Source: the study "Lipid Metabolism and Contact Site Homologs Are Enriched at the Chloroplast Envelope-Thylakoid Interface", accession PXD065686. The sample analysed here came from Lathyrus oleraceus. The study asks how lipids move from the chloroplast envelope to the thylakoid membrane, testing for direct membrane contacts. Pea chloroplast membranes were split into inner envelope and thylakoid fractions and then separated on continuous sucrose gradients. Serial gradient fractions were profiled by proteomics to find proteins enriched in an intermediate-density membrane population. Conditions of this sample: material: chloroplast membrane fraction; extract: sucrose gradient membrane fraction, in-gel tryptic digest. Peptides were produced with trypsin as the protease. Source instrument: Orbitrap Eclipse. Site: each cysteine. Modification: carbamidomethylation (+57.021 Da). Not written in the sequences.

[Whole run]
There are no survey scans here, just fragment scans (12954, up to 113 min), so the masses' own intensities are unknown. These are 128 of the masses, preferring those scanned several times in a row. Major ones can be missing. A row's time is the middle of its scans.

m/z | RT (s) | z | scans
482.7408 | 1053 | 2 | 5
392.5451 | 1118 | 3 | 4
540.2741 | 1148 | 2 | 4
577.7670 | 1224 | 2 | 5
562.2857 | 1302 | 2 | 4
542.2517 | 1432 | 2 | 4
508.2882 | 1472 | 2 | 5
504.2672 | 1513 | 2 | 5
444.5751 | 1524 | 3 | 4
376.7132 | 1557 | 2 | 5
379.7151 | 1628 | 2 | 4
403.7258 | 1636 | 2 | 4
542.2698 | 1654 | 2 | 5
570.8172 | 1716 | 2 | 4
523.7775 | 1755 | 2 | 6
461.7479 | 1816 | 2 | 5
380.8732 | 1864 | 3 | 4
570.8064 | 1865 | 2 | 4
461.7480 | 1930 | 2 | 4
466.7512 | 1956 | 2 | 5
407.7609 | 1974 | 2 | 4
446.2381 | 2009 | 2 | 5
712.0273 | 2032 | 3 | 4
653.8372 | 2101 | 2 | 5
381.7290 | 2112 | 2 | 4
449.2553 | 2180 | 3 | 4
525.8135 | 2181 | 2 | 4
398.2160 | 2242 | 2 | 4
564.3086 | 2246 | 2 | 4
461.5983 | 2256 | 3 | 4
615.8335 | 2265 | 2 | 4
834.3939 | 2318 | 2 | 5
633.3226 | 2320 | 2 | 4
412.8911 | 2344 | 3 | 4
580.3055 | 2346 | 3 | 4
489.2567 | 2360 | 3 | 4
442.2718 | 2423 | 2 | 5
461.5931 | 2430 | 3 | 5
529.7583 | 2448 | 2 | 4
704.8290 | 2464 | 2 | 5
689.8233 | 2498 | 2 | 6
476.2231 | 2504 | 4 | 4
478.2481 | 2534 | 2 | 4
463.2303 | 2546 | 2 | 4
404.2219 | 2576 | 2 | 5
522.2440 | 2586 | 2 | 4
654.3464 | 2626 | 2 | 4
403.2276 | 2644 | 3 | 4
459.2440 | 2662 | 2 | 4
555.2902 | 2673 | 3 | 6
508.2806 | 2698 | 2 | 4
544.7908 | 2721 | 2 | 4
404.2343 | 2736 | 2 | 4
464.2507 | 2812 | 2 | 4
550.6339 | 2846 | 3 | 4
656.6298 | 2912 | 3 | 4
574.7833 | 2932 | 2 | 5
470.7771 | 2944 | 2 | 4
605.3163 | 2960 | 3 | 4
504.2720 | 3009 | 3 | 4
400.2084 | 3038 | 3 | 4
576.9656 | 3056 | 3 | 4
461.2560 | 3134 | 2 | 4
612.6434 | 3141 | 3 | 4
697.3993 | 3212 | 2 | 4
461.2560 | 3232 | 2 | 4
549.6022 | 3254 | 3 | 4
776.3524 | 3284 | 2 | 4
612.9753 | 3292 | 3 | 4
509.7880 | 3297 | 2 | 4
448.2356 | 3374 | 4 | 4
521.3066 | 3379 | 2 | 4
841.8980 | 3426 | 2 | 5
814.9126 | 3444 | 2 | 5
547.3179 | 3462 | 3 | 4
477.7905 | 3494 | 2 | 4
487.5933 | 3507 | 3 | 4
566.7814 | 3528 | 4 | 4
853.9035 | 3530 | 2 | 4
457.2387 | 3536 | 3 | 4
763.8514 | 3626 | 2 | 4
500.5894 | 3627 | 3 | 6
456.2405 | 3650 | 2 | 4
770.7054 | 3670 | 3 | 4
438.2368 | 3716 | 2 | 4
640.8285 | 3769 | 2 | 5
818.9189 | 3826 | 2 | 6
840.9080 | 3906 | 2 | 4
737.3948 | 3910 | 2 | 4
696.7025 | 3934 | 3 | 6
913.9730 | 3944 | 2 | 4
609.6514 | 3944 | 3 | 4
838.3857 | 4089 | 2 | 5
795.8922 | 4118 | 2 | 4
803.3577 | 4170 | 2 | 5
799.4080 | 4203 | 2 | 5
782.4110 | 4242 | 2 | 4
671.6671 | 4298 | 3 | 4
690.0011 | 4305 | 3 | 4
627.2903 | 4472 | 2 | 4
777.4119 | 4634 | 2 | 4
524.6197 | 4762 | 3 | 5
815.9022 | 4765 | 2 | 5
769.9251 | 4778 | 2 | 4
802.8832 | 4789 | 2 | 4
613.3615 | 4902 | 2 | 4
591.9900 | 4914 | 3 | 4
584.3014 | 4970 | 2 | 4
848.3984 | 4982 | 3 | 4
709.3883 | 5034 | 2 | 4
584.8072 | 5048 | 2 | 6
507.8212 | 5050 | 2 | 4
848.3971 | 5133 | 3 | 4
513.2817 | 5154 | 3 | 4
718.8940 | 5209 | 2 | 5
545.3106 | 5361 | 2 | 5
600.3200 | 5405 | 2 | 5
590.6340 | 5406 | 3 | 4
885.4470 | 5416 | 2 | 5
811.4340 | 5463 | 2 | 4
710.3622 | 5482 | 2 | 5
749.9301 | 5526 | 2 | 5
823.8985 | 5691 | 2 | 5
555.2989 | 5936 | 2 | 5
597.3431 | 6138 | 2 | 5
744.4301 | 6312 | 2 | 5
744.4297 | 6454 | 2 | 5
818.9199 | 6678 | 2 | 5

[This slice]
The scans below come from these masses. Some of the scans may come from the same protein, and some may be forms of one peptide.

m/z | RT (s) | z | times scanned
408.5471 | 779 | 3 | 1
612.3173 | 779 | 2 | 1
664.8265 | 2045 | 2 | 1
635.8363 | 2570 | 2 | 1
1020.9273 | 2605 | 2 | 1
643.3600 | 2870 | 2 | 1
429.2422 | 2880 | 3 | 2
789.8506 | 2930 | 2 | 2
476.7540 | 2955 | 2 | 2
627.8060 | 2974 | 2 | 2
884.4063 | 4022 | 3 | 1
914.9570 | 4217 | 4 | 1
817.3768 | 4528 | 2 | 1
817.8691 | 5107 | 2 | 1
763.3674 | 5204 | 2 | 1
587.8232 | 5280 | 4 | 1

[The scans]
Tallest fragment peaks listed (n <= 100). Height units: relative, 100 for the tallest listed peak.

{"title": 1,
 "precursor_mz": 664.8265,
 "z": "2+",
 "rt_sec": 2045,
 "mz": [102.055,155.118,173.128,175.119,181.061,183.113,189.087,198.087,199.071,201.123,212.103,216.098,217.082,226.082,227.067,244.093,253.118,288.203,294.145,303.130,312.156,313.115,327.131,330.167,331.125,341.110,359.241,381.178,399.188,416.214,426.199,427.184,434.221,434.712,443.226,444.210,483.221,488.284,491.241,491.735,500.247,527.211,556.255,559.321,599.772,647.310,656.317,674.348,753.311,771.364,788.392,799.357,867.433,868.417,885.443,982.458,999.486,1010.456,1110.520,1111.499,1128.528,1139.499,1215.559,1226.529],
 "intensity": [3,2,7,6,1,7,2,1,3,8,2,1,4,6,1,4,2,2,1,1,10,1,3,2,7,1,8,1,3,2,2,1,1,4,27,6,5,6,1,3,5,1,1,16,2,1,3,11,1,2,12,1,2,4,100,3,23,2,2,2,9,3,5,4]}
Identified fragments: 102.055 = immonium E, 173.128 = a2, 175.119 = y1, 183.113 = b2-H2O, 189.087 = internal-SE-CO, 199.071 = internal-SE-H2O, 201.123 = b2, 212.103 = internal-NP, 216.098 = internal-EN-CO, 217.082 = internal-SE, 226.082 = internal-EN-H2O, 244.093 = internal-EN, 288.203 = y2, 312.156 = b3-H2O, 313.115 = internal-SEN-H2O, 327.131 = internal-PND, 330.167 = b3, 331.125 = internal-SEN, 359.241 = y3, 416.214 = a4, 426.199 = b4-H2O, 427.184 = b4-NH3, 434.221 = y8-H2O²⁺, 434.712 = y8-NH3²⁺, 443.226 = y8²⁺, 444.210 = b4, 488.284 = y4, 491.241 = y9-H2O²⁺, 491.735 = y9-NH3²⁺, 500.247 = y9²⁺, 527.211 = internal-PNDAE, 556.255 = y10-NH3²⁺, 559.321 = y5, 599.772 = y11-NH3²⁺, 656.317 = precursor-NH3²⁺, 674.348 = y6, 753.311 = b7-NH3, 771.364 = y7-NH3, 788.392 = y7, 867.433 = y8-H2O, 868.417 = y8-NH3, 885.443 = y8, 982.458 = y9-NH3, 999.486 = y9, 1110.520 = y10-H2O, 1111.499 = y10-NH3, 1128.528 = y10, 1215.559 = y11
Putative peptide: LSENPNDAEALR
How sure: confident
Also possible: nothing close

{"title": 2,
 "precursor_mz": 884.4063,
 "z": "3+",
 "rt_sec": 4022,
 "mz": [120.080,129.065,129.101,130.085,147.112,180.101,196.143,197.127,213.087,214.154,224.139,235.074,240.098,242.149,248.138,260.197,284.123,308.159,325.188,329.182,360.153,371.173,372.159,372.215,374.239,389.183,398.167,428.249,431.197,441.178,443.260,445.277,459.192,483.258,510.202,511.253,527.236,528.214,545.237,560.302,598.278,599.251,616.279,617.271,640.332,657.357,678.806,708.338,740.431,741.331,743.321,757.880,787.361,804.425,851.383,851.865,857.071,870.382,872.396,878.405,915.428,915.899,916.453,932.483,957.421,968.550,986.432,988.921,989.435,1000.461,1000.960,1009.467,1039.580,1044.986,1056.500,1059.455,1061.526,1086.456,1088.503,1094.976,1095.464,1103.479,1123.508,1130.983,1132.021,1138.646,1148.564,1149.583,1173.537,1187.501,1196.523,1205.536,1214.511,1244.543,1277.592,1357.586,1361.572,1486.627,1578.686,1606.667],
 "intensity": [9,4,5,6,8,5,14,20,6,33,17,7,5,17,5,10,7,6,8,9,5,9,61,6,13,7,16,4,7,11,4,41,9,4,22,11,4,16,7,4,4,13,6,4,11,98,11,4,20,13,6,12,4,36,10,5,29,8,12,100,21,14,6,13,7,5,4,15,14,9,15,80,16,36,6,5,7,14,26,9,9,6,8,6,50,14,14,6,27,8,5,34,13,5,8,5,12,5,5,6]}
Identified fragments: 120.080 = immonium F, 129.101 = y1-H2O, 130.085 = y1-NH3, 147.112 = y1, 213.087 = internal-PD, 214.154 = a2, 224.139 = b2-H2O, 235.074 = internal-M[Oxidation]S, 242.149 = b2, 260.197 = y2, 284.123 = internal-PDA, 325.188 = b3-CH4SO, 329.182 = y6²⁺, 360.153 = internal-FPD, 371.173 = b3-H2O, 372.159 = b3-NH3, 374.239 = y3, 389.183 = b3, 398.167 = internal-PDAN, 428.249 = y4-NH3, 445.277 = y4, 459.192 = b4-NH3, 511.253 = internal-PDANL, 545.237 = b5-H2O, 560.302 = y5, 616.279 = b6-H2O, 640.332 = y6-NH3, 657.357 = y6, 678.806 = b12-H2O²⁺, 741.331 = internal-PWRGED, 743.321 = b13-H2O²⁺, 804.425 = y7, 878.405 = precursor-H2O³⁺, 932.483 = y8, 988.921 = b17-H2O²⁺, 1000.461 = y17-H2O²⁺, 1000.960 = y17-NH3²⁺, 1009.467 = y17²⁺, 1044.986 = y18²⁺, 1056.500 = b9-NH3, 1061.526 = y9, 1088.503 = y19²⁺, 1094.976 = b19-H2O²⁺, 1095.464 = b19-NH3²⁺, 1123.508 = y20-NH3²⁺, 1130.983 = b20-NH3²⁺, 1132.021 = y20²⁺, 1148.564 = y10, 1173.537 = y21-CH4SO²⁺, 1187.501 = b21-H2O²⁺, 1196.523 = b21²⁺, 1205.536 = y21²⁺, 1244.543 = b22-NH3²⁺, 1277.592 = y11, 1357.586 = b12-NH3, 1486.627 = b13-NH3, 1578.686 = y14
Putative peptide: QLM[Oxidation]SSAPWRGEDESEQFPDANLK
How sure: confident
Also possible: nothing close

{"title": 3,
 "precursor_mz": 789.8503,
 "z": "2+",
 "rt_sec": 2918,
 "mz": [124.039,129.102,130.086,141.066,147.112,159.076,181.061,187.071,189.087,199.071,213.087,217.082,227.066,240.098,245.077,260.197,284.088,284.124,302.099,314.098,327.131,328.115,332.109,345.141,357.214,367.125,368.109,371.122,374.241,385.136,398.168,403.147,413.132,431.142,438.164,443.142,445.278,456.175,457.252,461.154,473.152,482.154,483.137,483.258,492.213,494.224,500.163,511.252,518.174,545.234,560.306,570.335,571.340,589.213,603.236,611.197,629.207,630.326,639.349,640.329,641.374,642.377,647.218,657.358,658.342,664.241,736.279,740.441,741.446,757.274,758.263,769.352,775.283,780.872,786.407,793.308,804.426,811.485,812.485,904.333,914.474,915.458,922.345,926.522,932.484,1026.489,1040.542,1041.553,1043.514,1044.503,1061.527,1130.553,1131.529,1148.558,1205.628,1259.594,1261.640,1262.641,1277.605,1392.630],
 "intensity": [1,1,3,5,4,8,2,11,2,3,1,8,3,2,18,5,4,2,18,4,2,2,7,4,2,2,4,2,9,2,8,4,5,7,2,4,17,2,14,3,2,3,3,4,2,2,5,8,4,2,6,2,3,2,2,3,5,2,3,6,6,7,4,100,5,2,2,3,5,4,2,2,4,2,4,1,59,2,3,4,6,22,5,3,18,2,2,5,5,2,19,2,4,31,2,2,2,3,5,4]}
Relative to scan 2, this peptide measures about 1072.51 Da lighter. Recurring here: that scan's y4, y5, y6, y7, y8, y9, y10 and y11.
Identified fragments: 129.102 = y1-H2O, 130.086 = y1-NH3, 147.112 = y1, 159.076 = a2, 187.071 = b2, 189.087 = internal-ES-CO, 199.071 = internal-ES-H2O, 213.087 = internal-PD, 217.082 = internal-ES, 227.066 = internal-ED-H2O, 245.077 = internal-ED, 260.197 = y2, 284.088 = b3-H2O, 284.124 = internal-PDA, 302.099 = b3, 314.098 = internal-DES-H2O, 327.131 = internal-SEQ-H2O, 332.109 = internal-DES, 345.141 = internal-SEQ, 357.214 = y3-NH3, 374.241 = y3, 398.168 = internal-PDAN, 403.147 = a4, 413.132 = b4-H2O, 431.142 = b4, 445.278 = y4, 461.154 = internal-EDES, 492.213 = internal-SEQF, 500.163 = b5-H2O, 511.252 = internal-PDANL, 518.174 = b5, 560.306 = y5, 629.207 = b6-H2O, 639.349 = y6-H2O, 640.329 = y6-NH3, 647.218 = b6, 657.358 = y6, 775.283 = b7, 804.426 = y7, 904.333 = b8-H2O, 914.474 = y8-H2O, 915.458 = y8-NH3, 922.345 = b8, 932.484 = y8, 1043.514 = y9-H2O, 1044.503 = y9-NH3, 1061.527 = y9, 1130.553 = y10-H2O, 1131.529 = y10-NH3, 1148.558 = y10, 1259.594 = y11-H2O, 1277.605 = y11, 1392.630 = y12
Putative peptide: GEDESEQFPDANLK
How sure: confident
Also possible: nothing close
Probably co-isolated: GASTGYDNAVALPAGGR, 2+, precursor 788.89. Ions: 457.252 = y5, 570.335 = y6, 641.374 = y7, 740.441 = y8, 811.485 = y9

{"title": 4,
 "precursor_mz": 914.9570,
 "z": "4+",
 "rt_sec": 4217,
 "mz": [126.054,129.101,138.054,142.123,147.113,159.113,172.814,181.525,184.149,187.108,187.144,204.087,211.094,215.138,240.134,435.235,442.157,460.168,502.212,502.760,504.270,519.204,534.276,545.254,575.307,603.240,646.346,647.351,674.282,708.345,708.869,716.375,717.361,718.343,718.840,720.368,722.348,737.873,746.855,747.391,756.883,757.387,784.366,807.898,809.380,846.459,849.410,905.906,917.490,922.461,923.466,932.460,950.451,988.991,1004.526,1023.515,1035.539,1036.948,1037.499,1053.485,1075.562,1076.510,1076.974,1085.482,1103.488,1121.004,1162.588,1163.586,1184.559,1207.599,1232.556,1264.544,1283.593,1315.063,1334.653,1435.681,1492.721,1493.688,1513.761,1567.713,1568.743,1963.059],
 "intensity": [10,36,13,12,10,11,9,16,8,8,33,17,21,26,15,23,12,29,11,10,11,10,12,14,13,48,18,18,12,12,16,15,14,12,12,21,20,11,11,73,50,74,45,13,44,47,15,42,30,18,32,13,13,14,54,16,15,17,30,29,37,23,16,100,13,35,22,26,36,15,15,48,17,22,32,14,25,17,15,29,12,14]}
Identified fragments: 129.101 = y1-H2O, 147.113 = y1, 159.113 = a2, 187.108 = b2, 240.134 = b3-H2O, 502.760 = y10²⁺, 504.270 = y4, 575.307 = y5, 646.346 = y6, 647.351 = internal-PPPQNI, 718.343 = y15²⁺, 718.840 = y15²⁺ isotope, 746.855 = y16²⁺, 747.391 = y7, 846.459 = y8, 917.490 = y9, 1004.526 = y10, 1075.562 = y11, 1085.482 = b12-H2O, 1103.488 = b12, 1162.588 = y12, 1163.586 = y12 isotope, 1184.559 = b13-H2O, 1334.653 = y14, 1435.681 = y15, 1492.721 = y16, 1568.743 = y32-NH3²⁺
Putative peptide: VSAGTSDSPETAVEPPPQNISVGTN[Deamidated]GSASAVTAAEEVK selected as M+1
How sure: fairly confident
Also possible: nothing close

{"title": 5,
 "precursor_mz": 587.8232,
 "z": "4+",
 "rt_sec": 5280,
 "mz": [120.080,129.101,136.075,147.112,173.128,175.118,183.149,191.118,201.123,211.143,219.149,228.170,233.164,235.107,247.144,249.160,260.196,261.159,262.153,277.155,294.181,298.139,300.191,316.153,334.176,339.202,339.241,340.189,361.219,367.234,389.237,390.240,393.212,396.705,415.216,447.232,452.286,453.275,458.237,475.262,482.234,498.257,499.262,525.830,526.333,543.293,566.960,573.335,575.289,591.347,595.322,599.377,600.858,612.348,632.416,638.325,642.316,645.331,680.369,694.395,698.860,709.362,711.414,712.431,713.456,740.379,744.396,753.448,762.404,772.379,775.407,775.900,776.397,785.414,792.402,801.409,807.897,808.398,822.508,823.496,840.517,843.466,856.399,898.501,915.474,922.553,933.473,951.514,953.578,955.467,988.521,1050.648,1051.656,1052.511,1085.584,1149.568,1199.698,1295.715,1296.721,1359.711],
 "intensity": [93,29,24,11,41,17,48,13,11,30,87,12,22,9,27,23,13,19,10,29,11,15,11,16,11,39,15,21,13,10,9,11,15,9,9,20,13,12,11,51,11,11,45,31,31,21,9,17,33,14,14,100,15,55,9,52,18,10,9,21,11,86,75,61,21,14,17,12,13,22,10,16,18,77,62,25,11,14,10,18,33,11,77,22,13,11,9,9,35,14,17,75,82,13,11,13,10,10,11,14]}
Identified fragments: 120.080 = immonium F, 136.075 = immonium Y, 175.118 = y1, 219.149 = a2, 247.144 = b2, 262.153 = y2, 294.181 = internal-PPV, 300.191 = internal-TVV, 334.176 = b3, 339.241 = internal-KPL, 361.219 = y3, 415.216 = internal-DTVV, 458.237 = y4-NH3, 475.262 = y4, 543.293 = y10-CH4SO²⁺, 575.289 = y10²⁺, 591.347 = b11-H2O²⁺, 638.325 = y5, 645.331 = b6-H2O, 709.362 = y6, 744.396 = y13²⁺, 762.404 = b7, 792.402 = y7-CH4SO, 843.466 = y15²⁺, 856.399 = y7, 951.514 = y17²⁺, 955.467 = y8, 988.521 = y9-CH4SO, 1052.511 = y9, 1149.568 = y10, 1199.698 = b11, 1295.715 = y12-CH4SO, 1296.721 = y12-CH4SO isotope, 1359.711 = y12
Putative peptide: VFSIDTVVKPLPPVM[Oxidation]AYNVSR
How sure: confident
Also possible: nothing close
Probably co-isolated: KQNQLVPLQIPLELK, 3+, precursor 587.69. Ions: 147.112 = y1, 260.196 = y2, 389.237 = y3, 499.262 = b4, 599.377 = y5, 612.348 = b5, 711.414 = b6, 840.517 = y7, 1050.648 = y9

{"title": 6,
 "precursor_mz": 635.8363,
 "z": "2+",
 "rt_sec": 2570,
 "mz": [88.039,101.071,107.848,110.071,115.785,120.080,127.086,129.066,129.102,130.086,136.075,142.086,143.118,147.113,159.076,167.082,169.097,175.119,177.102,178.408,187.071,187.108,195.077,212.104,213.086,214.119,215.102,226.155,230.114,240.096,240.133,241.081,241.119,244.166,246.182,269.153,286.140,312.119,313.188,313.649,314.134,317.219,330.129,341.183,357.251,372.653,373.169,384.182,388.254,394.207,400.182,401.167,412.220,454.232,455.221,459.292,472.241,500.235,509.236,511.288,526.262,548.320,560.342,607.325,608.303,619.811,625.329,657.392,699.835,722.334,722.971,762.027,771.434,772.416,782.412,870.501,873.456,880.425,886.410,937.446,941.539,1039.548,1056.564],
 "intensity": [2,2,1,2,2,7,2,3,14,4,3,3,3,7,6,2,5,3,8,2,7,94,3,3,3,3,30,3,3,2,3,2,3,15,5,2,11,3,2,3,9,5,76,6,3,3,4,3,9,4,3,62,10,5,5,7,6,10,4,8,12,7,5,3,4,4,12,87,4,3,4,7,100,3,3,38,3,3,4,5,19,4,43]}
Identified fragments: 88.039 = a1, 129.102 = y1-H2O, 130.086 = y1-NH3, 147.113 = y1, 159.076 = internal-DA-CO, 187.071 = internal-DA, 187.108 = a2, 212.104 = internal-NP, 214.119 = internal-VN, 215.102 = b2, 246.182 = y2, 286.140 = internal-VDA, 312.119 = b3-H2O, 313.188 = internal-AAAV, 317.219 = y3, 330.129 = b3, 341.183 = internal-PTAA, 373.169 = a4, 388.254 = y4, 400.182 = internal-DAVN, 401.167 = b4, 412.220 = internal-VNPT, 459.292 = y5, 472.241 = a5, 500.235 = b5, 511.288 = internal-PTAAAV, 560.342 = y6, 657.392 = y7, 771.434 = y8, 870.501 = y9, 941.539 = y10, 1039.548 = y11-NH3, 1056.564 = y11
Putative peptide: DVDAVNPTAAAVK
How sure: confident
Also possible: nothing close

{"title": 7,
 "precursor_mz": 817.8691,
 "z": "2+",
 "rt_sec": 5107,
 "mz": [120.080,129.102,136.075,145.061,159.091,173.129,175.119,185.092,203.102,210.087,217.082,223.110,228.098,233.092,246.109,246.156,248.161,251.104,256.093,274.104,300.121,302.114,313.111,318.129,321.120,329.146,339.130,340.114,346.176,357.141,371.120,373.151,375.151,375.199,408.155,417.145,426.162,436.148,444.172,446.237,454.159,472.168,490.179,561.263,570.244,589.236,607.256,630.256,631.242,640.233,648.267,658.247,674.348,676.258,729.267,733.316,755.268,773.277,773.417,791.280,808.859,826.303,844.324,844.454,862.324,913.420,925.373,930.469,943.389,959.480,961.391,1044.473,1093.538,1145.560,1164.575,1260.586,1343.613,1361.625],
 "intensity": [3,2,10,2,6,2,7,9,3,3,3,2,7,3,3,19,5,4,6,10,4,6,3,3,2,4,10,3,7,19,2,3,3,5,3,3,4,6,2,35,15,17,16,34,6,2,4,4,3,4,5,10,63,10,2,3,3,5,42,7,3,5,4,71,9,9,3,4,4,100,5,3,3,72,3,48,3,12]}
Identified fragments: 145.061 = a2, 159.091 = immonium W, 175.119 = y1, 185.092 = internal-TT-H2O, 203.102 = internal-TT, 217.082 = internal-TD, 246.109 = a3, 246.156 = y2, 256.093 = b3-H2O, 274.104 = b3, 300.121 = internal-TTD-H2O, 302.114 = internal-DW, 318.129 = internal-TTD, 357.141 = b4-H2O, 373.151 = internal-WDA, 375.151 = b4, 375.199 = y3, 446.237 = y4, 472.168 = b5-H2O, 490.179 = b5, 561.263 = y5, 648.267 = a6, 658.247 = b6-H2O, 674.348 = y6, 676.258 = b6, 773.277 = b7-H2O, 773.417 = y7, 791.280 = b7, 808.859 = precursor-H2O²⁺, 844.454 = y8, 862.324 = b8, 943.389 = b9-H2O, 959.480 = y9, 961.391 = b9, 1145.560 = y10, 1260.586 = y11, 1343.613 = y12-H2O, 1361.625 = y12
Putative peptide: N[Deamidated]GTTDWDAVIDAEAR
How sure: confident
Also possible: nothing close

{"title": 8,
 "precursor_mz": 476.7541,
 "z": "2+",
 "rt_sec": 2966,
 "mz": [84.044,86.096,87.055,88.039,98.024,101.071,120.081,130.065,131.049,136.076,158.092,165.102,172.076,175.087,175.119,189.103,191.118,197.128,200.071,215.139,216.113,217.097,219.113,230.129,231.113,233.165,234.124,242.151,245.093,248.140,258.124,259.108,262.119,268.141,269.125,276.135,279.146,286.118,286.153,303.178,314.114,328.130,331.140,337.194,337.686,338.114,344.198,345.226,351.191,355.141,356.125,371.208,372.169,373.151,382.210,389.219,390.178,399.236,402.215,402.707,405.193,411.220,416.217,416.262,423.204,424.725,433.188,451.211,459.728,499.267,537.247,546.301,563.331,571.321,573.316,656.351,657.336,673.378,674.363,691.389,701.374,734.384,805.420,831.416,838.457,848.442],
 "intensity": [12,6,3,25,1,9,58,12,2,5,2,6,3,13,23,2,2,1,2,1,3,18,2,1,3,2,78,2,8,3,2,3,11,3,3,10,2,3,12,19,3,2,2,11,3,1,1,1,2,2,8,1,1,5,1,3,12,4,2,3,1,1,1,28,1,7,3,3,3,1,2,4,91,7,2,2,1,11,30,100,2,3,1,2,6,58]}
Identified fragments: 84.044 = immonium Q-NH3, 86.096 = immonium L/I, 87.055 = a1, 101.071 = immonium Q, 120.081 = immonium F, 158.092 = y1-NH3, 175.119 = y1, 234.124 = a2, 242.151 = internal-IQ, 245.093 = b2-NH3, 248.140 = internal-FQ-CO, 262.119 = b2, 276.135 = internal-FQ, 286.153 = y2-NH3, 303.178 = y2, 337.686 = y5-NH3²⁺, 372.169 = b3-H2O, 373.151 = b3-NH3, 389.219 = internal-QFI, 390.178 = b3, 399.236 = y3-NH3, 411.220 = y6-NH3²⁺, 416.262 = y3, 423.204 = internal-FQF, 537.247 = b4, 546.301 = y4-NH3, 563.331 = y4, 674.363 = y5-NH3, 691.389 = y5, 838.457 = y6
Putative peptide: NFQFIQR
How sure: confident
Also possible: nothing close

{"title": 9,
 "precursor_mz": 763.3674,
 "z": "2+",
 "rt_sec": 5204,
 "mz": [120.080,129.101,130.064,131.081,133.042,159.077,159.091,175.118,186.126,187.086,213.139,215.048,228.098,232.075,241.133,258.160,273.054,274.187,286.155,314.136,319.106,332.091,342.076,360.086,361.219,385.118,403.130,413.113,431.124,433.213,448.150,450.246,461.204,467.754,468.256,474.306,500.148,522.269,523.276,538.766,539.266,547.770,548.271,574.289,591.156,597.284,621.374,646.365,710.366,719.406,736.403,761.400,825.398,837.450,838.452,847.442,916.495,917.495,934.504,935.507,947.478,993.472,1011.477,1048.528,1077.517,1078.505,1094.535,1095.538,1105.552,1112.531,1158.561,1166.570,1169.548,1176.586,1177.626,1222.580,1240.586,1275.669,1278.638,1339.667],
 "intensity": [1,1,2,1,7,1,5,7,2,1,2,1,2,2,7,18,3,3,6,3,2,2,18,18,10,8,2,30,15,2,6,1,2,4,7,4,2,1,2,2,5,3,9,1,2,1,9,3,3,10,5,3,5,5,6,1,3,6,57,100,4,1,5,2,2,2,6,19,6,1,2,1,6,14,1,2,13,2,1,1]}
Identified fragments: 120.080 = immonium F, 159.091 = immonium W, 175.118 = y1, 258.160 = a2, 286.155 = b2, 433.213 = y3-NH3, 450.246 = y3, 547.770 = y8-H2O²⁺, 597.284 = y4, 710.366 = y5, 761.400 = y6-CH4SO, 825.398 = y6, 947.478 = y7-CH4SO, 993.472 = y7-H2O, 1011.477 = y7, 1048.528 = y8-CH4SO, 1094.535 = y8-H2O, 1105.552 = y9-CH4SO, 1112.531 = y8, 1169.548 = y9, 1176.586 = y10-CH4SO, 1222.580 = y10-H2O, 1240.586 = y10, 1339.667 = y11
Putative peptide: WVAGTWDLM[Oxidation]QFR
How sure: fairly confident
Also possible: nothing close

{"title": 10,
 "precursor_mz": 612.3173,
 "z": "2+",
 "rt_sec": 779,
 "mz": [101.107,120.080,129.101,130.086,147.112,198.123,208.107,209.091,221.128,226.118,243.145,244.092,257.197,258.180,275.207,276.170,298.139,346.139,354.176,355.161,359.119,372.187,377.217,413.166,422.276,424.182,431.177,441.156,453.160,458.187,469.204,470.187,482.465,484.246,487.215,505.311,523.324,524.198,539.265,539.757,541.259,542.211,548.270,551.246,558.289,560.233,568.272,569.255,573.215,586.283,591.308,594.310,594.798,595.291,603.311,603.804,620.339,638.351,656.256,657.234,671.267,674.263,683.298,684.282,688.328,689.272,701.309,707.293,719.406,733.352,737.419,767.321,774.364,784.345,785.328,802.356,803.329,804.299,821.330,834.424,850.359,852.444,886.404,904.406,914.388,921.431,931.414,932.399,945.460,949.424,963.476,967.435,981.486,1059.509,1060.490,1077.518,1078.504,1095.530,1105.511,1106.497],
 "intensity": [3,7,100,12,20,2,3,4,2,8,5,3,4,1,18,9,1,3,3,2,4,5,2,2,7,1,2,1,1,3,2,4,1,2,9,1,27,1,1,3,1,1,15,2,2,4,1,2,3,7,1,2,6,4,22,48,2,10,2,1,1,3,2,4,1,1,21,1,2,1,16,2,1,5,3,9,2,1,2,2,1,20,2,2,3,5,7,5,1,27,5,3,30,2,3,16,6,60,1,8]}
Identified fragments: 101.107 = a1, 120.080 = immonium F, 129.101 = y1-H2O, 130.086 = y1-NH3, 147.112 = y1, 226.118 = b2-NH3, 243.145 = b2, 244.092 = internal-NE, 257.197 = y2-H2O, 258.180 = y2-NH3, 275.207 = y2, 276.170 = internal-FK, 354.176 = b3-H2O, 355.161 = b3-NH3, 359.119 = internal-NED, 372.187 = b3, 377.217 = internal-TFK, 422.276 = y3, 431.177 = internal-DVDT, 458.187 = internal-NEDV, 469.204 = b4-H2O, 470.187 = b4-NH3, 487.215 = b4, 505.311 = y4-H2O, 523.324 = y4, 539.265 = b9²⁺, 539.757 = y9-NH3²⁺, 548.270 = y9²⁺, 558.289 = a5, 568.272 = b5-H2O, 569.255 = b5-NH3, 586.283 = b5, 603.311 = precursor-H2O²⁺, 603.804 = precursor-NH3²⁺, 620.339 = y5-H2O, 638.351 = y5, 683.298 = b6-H2O, 684.282 = b6-NH3, 701.309 = b6, 719.406 = y6-H2O, 737.419 = y6, 774.364 = a7, 784.345 = b7-H2O, 785.328 = b7-NH3, 802.356 = b7, 852.444 = y7, 921.431 = a8, 931.414 = b8-H2O, 932.399 = b8-NH3, 949.424 = b8, 963.476 = y8-H2O, 981.486 = y8, 1059.509 = b9-H2O, 1060.490 = b9-NH3, 1077.518 = b9, 1078.504 = y9-NH3, 1095.530 = y9
Putative peptide: KNEDVDTFKK
How sure: confident
Also possible: nothing close

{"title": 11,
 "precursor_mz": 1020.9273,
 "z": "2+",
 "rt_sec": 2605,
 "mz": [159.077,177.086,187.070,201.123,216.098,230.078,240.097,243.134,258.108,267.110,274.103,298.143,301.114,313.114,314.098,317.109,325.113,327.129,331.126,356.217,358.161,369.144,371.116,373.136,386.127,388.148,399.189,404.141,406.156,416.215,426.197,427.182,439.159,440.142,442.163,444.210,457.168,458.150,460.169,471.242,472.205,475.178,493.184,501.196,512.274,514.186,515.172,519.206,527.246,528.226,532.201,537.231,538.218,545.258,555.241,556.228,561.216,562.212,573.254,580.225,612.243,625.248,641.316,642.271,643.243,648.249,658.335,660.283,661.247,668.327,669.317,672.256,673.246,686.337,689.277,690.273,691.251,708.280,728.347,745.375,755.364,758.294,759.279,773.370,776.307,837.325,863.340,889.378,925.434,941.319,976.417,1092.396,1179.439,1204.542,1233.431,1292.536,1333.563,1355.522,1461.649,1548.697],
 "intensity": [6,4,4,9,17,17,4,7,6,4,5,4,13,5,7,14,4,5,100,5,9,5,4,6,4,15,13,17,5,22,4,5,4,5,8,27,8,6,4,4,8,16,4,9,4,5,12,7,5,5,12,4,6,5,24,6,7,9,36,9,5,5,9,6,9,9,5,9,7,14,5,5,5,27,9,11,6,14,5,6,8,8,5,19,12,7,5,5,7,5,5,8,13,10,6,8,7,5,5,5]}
Identified fragments: 159.077 = y2-H2O, 177.086 = y2, 187.070 = internal-DA, 201.123 = internal-LS, 216.098 = b2, 230.078 = internal-ND, 240.097 = internal-EQ-H2O, 243.134 = internal-IE, 258.108 = internal-EQ, 274.103 = y3-H2O, 301.114 = internal-NDA, 313.114 = b3-H2O, 314.098 = b3-NH3, 317.109 = internal-SND, 331.126 = b3, 356.217 = internal-IEL, 358.161 = internal-DIE, 373.136 = internal-NEE, 388.148 = y4-H2O, 404.141 = internal-SSND, 406.156 = y4, 416.215 = a4, 426.197 = b4-H2O, 427.182 = b4-NH3, 444.210 = b4, 472.205 = internal-NDIE, 475.178 = y5-H2O, 493.184 = y5, 501.196 = internal-NEEQ, 545.258 = a5, 555.241 = b5-H2O, 556.228 = b5-NH3, 562.212 = y6-H2O, 573.254 = b5, 580.225 = y6, 668.327 = b6-H2O, 669.317 = b6-NH3, 686.337 = b6, 690.273 = y7-H2O, 691.251 = y7-NH3, 708.280 = y7, 745.375 = a7, 755.364 = b7-H2O, 773.370 = b7, 837.325 = y8, 1204.542 = b11, 1333.563 = b12, 1355.522 = y13, 1461.649 = b13
Putative peptide: TNDIELSSTNEEQSSNDAS
How sure: confident
Also possible: nothing close

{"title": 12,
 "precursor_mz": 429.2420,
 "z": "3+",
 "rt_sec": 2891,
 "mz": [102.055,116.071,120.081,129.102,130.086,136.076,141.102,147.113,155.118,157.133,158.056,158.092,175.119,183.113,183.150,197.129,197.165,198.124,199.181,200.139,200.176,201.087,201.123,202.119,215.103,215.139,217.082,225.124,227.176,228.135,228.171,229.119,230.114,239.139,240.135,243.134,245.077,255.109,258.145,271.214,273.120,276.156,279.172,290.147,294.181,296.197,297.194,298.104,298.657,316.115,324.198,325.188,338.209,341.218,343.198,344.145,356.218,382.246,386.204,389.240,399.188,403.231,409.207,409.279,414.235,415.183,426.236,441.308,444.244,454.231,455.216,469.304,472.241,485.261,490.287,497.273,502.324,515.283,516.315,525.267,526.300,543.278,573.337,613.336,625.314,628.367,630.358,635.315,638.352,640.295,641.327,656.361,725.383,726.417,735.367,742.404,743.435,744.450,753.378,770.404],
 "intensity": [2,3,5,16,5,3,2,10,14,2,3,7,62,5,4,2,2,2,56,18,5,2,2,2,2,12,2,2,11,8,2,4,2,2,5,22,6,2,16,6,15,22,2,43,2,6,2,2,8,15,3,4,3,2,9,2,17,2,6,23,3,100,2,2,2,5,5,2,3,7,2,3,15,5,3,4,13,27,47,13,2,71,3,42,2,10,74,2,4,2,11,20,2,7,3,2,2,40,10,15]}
Identified fragments: 102.055 = immonium E, 158.092 = y1-NH3, 175.119 = y1, 199.181 = internal-II-CO, 200.139 = internal-IN-CO, 200.176 = a2, 201.087 = internal-EA, 201.123 = internal-ID-CO, 202.119 = y3²⁺, 215.103 = internal-VD, 217.082 = internal-DE-CO, 227.176 = internal-II, 228.135 = internal-IN, 228.171 = b2, 229.119 = internal-ID, 245.077 = internal-DE, 273.120 = y2-NH3, 290.147 = y2, 298.104 = internal-DEA-H2O, 316.115 = internal-DEA, 325.188 = b3-H2O, 341.218 = internal-INI, 343.198 = b3, 344.145 = internal-VDE, 386.204 = y3-NH3, 403.231 = y3, 415.183 = internal-VDEA, 444.244 = a4, 454.231 = b4-H2O, 455.216 = b4-NH3, 472.241 = b4, 515.283 = a5, 516.315 = y4, 525.267 = b5-H2O, 543.278 = b5, 613.336 = y5-NH3, 628.367 = a6, 630.358 = y5, 638.352 = b6-H2O, 656.361 = b6, 726.417 = y6-NH3, 743.435 = y6, 753.378 = b7-NH3, 770.404 = b7
Putative peptide: KVDEAINIIDR
How sure: confident
Also possible: nothing close

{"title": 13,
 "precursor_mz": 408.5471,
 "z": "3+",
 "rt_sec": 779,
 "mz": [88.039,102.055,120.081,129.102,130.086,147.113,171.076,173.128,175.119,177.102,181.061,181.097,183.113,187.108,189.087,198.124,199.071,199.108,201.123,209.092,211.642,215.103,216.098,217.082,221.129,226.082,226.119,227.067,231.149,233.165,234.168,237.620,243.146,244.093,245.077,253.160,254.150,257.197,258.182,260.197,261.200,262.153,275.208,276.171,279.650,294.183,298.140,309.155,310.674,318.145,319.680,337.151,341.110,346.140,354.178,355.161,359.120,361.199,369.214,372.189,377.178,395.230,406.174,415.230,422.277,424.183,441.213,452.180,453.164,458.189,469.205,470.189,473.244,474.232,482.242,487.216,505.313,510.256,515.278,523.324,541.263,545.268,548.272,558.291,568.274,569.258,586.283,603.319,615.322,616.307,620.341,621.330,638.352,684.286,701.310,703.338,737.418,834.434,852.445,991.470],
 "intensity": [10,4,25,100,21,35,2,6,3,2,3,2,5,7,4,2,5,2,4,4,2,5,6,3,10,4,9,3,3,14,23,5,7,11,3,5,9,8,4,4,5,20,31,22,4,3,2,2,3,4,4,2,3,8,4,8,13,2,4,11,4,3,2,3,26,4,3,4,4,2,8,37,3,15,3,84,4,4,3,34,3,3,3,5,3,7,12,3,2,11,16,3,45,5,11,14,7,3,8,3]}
The same neutral mass as scan 10, in a different charge state and at about the same time. The peaks in common include that scan's y1, y2, y3, y4, y5, y6, y7 and y9²⁺.
Identified fragments: 88.039 = immonium D, 102.055 = immonium E, 120.081 = immonium F, 129.102 = y1-H2O, 130.086 = y1-NH3, 147.113 = y1, 187.108 = internal-DV-CO, 189.087 = internal-DT-CO, 199.071 = internal-DT-H2O, 211.642 = y3²⁺, 215.103 = internal-DV, 216.098 = internal-NE-CO, 217.082 = internal-DT, 226.082 = internal-NE-H2O, 226.119 = b2-NH3, 227.067 = internal-ED-H2O, 243.146 = b2, 244.093 = internal-NE, 245.077 = internal-ED, 253.160 = y4-H2O²⁺, 257.197 = y2-H2O, 258.182 = y2-NH3, 275.208 = y2, 276.171 = internal-FK, 310.674 = y5-H2O²⁺, 319.680 = y5²⁺, 341.110 = internal-NED-H2O, 354.178 = b3-H2O, 355.161 = b3-NH3, 359.120 = internal-NED, 369.214 = y6²⁺, 372.189 = b3, 422.277 = y3, 458.189 = internal-NEDV, 469.205 = b4-H2O, 470.189 = b4-NH3, 482.242 = y8-H2O²⁺, 487.216 = b4, 505.313 = y4-H2O, 523.324 = y4, 548.272 = y9²⁺, 558.291 = a5, 568.274 = b5-H2O, 569.258 = b5-NH3, 586.283 = b5, 620.341 = y5-H2O, 621.330 = y5-NH3, 638.352 = y5, 684.286 = b6-NH3, 701.310 = b6, 737.418 = y6, 834.434 = y7-H2O, 852.445 = y7
Putative peptide: KNEDVDTFKK
How sure: confident
Also possible: nothing close

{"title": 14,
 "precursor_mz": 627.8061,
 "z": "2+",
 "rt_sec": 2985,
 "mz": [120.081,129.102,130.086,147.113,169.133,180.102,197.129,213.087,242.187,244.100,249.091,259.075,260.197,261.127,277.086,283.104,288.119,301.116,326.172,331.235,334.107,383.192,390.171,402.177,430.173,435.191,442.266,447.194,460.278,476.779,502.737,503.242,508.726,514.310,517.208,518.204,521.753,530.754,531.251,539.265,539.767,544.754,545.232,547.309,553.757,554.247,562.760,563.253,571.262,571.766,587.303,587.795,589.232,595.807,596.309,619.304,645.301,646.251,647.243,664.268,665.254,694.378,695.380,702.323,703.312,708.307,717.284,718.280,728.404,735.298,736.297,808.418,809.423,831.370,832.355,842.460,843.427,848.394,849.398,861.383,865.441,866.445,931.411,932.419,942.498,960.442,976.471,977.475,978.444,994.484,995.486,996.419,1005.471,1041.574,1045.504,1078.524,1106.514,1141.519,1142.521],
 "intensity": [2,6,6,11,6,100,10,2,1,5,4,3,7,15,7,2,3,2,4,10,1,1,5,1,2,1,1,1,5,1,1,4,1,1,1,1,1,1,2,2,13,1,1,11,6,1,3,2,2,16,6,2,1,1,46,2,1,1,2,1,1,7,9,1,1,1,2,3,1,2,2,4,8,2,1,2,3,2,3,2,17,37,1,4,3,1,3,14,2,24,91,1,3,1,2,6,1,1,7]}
Identified fragments: 120.081 = immonium F, 129.102 = y1-H2O, 130.086 = y1-NH3, 147.113 = y1, 197.129 = b2-CH4SO, 242.187 = y2-H2O, 260.197 = y2, 261.127 = b2, 283.104 = internal-EGN-H2O, 288.119 = internal-SEA, 301.116 = internal-EGN, 326.172 = b3-CH4SO, 331.235 = y3, 334.107 = internal-M[Oxidation]EG, 383.192 = b4-CH4SO, 390.171 = b3, 435.191 = internal-FSEA, 442.266 = y4-H2O, 447.194 = b4, 460.278 = y4, 539.265 = y10-CH4SO²⁺, 547.309 = y5, 571.262 = y10²⁺, 595.807 = precursor-CH4SO²⁺, 694.378 = y6, 708.307 = b6, 808.418 = y7, 865.441 = y8, 931.411 = b9-CH4SO, 976.471 = y9-H2O, 994.484 = y9, 1141.519 = y10
Putative peptide: LM[Oxidation]EGNFSEALK
How sure: confident
Also possible: nothing close
Probably co-isolated: DKLSSTPLVVDDVNPKR, 3+, precursor 628.35. Ions: 514.310 = y4, 728.404 = y6, 842.460 = b8, 942.498 = y8, 1041.574 = y9

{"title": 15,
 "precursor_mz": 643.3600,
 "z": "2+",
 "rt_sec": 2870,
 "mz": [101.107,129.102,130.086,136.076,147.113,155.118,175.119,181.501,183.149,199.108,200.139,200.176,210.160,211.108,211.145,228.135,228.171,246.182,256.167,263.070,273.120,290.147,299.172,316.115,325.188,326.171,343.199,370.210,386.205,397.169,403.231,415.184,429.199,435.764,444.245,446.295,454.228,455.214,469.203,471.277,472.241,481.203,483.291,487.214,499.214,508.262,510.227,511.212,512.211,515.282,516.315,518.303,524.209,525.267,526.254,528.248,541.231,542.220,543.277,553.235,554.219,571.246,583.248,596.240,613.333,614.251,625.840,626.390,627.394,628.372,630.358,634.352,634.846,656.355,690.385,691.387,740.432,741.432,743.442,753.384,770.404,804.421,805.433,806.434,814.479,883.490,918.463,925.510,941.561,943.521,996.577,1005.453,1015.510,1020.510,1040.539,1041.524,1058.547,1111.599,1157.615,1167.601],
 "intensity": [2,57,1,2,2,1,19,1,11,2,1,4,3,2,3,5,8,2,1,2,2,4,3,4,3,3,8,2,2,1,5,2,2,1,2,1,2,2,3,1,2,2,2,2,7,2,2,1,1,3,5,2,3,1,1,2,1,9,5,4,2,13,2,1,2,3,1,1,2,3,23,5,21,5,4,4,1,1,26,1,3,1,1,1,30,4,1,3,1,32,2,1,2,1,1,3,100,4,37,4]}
The same neutral mass as scan 12, at another charge and at about the same time. Recurring here: that scan's b5, b7, y1, y2, y3, y4, y5 and y6.
Identified fragments: 101.107 = a1, 175.119 = y1, 200.176 = a2, 210.160 = b2-H2O, 211.145 = b2-NH3, 228.171 = b2, 273.120 = y2-NH3, 290.147 = y2, 316.115 = internal-DEA, 325.188 = b3-H2O, 326.171 = b3-NH3, 343.199 = b3, 386.205 = y3-NH3, 403.231 = y3, 415.184 = internal-VDEA, 429.199 = internal-DEAI, 444.245 = a4, 454.228 = b4-H2O, 455.214 = b4-NH3, 472.241 = b4, 515.282 = a5, 516.315 = y4, 525.267 = b5-H2O, 526.254 = b5-NH3, 543.277 = b5, 613.333 = y5-NH3, 630.358 = y5, 634.352 = precursor-H2O²⁺, 634.846 = precursor-NH3²⁺, 743.442 = y6, 753.384 = b7-NH3, 770.404 = b7, 814.479 = y7, 883.490 = b8, 925.510 = y8-H2O, 943.521 = y8, 996.577 = b9, 1040.539 = y9-H2O, 1041.524 = y9-NH3, 1058.547 = y9, 1111.599 = b10, 1157.615 = y10
Putative peptide: KVDEAINIIDR
How sure: confident
Also possible: nothing close
Probably co-isolated: VQAAIM[Oxidation]DCSQNPM[Oxidation]SIVK, 3+, precursor 641.97. Ions: 147.113 = y1, 228.135 = b2, 246.182 = y2, 299.172 = b3, 370.210 = b4, 446.295 = y4, 483.291 = b5, 690.385 = y6

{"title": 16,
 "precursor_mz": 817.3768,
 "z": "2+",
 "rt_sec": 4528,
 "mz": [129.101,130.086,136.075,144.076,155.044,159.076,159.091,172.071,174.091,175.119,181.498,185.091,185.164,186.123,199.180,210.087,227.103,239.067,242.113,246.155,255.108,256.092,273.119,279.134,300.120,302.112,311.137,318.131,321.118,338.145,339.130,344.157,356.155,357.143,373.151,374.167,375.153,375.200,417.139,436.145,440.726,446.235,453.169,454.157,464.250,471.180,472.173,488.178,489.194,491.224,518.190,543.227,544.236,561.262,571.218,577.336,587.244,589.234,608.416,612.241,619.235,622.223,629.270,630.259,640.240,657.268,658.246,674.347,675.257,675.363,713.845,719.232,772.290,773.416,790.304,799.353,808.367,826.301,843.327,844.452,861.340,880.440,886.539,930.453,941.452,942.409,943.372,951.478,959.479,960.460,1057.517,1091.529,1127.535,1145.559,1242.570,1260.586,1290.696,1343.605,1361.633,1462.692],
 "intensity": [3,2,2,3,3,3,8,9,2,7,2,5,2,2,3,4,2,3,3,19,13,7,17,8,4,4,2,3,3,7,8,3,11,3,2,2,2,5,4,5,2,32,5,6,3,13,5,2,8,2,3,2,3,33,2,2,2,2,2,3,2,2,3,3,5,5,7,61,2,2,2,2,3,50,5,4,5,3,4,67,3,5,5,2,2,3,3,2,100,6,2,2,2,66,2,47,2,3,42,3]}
Compared with scan 7, the neutral mass is about 0.98 Da lighter. Recurring here: scan 7's y5, y6, y7, y8, y9, y10, y11 and y12. Shifted by that mass: that scan's b3 to 273.119, b4 to 374.167, b5 to 489.194, b7 to 790.304, b8 to 861.340.
Identified fragments: 144.076 = a2, 155.044 = b2-NH3, 159.076 = internal-GT, 159.091 = immonium W, 172.071 = b2, 175.119 = y1, 246.155 = y2, 255.108 = b3-H2O, 256.092 = b3-NH3, 273.119 = b3, 300.120 = internal-TTD-H2O, 302.112 = internal-DW, 318.131 = internal-TTD, 356.155 = b4-H2O, 357.143 = b4-NH3, 373.151 = internal-WDA, 374.167 = b4, 375.153 = internal-GTTD, 375.200 = y3, 417.139 = internal-DWD, 446.235 = y4, 471.180 = b5-H2O, 488.178 = internal-DWDA, 489.194 = b5, 518.190 = internal-TDWD, 544.236 = y5-NH3, 561.262 = y5, 657.268 = b6-H2O, 658.246 = b6-NH3, 674.347 = y6, 772.290 = b7-H2O, 773.416 = y7, 790.304 = b7, 808.367 = precursor-H2O²⁺, 843.327 = b8-H2O, 844.452 = y8, 861.340 = b8, 943.372 = b9-NH3, 959.479 = y9, 1145.559 = y10, 1242.570 = y11-H2O, 1260.586 = y11, 1361.633 = y12, 1462.692 = y13
Putative peptide: NGTTDWDAVIDAEAR
How sure: confident
Also possible: nothing close

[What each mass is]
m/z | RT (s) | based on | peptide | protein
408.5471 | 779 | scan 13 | KNEDVDTFKK | Uncharacterized protein (A0A9D4XFB2)
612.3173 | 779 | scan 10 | KNEDVDTFKK | Uncharacterized protein (A0A9D4XFB2)
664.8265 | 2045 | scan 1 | LSENPNDAEALR | Chloroplast lumen common family protein (A0A9D5B0S9)
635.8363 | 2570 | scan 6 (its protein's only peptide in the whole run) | DVDAVNPTAAAVK | Membrane steroid-binding protein 1 (A0A9D4WCW2) (rests on one peptide)
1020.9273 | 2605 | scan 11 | TNDIELSSTNEEQSSNDAS | Transmembrane protein (A0A9D4WZ66)
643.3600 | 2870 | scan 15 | KVDEAINIIDR | Chloroplast lumen common family protein (A0A9D5B0S9)
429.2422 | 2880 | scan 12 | KVDEAINIIDR | Chloroplast lumen common family protein (A0A9D5B0S9)
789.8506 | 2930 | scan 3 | GEDESEQFPDANLK | Uncharacterized protein (A0A9D4VXI3)
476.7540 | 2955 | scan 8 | NFQFIQR | Uncharacterized protein (A0A9D4VXI3)
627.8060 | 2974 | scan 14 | LM[Oxidation]EGNFSEALK | Chloroplast lumen common family protein (A0A9D5B0S9)
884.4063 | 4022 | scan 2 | QLM[Oxidation]SSAPWRGEDESEQFPDANLK | Uncharacterized protein (A0A9D4VXI3)
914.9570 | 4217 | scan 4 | VSAGTSDSPETAVEPPPQNISVGTN[Deamidated]GSASAVTAAEEVK selected as M+1 | Uncharacterized protein (A0A9D4XFB2)
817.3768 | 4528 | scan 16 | NGTTDWDAVIDAEAR | Uncharacterized protein (A0A9D4XFB2)
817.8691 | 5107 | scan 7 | N[Deamidated]GTTDWDAVIDAEAR | Uncharacterized protein (A0A9D4XFB2)
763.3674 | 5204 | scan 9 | WVAGTWDLM[Oxidation]QFR | Uncharacterized protein (A0A9D4XFB2)
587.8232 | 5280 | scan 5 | VFSIDTVVKPLPPVM[Oxidation]AYNVSR | Uncharacterized protein (A0A9D4VXI3)

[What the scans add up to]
- Scans 1, 12, 14 and 15: 3 peptides of Chloroplast lumen common family protein (KIW84_031785, A0A9D5B0S9). These scans cover residues 138-149, 160-170 and 271-281 of its 357 residues.
- Scans 2, 3, 5 and 8: 4 peptides of Uncharacterized protein (KIW84_076220, A0A9D4VXI3). These scans cover residues 8-30 and 71-98 of its 135 residues.
- Scans 4, 7, 9, 10, 13 and 16: 4 peptides of Uncharacterized protein (KIW84_042323, A0A9D4XFB2). These scans cover residues 52-89, 99-110, 112-126 and 216-225 of its 251 residues.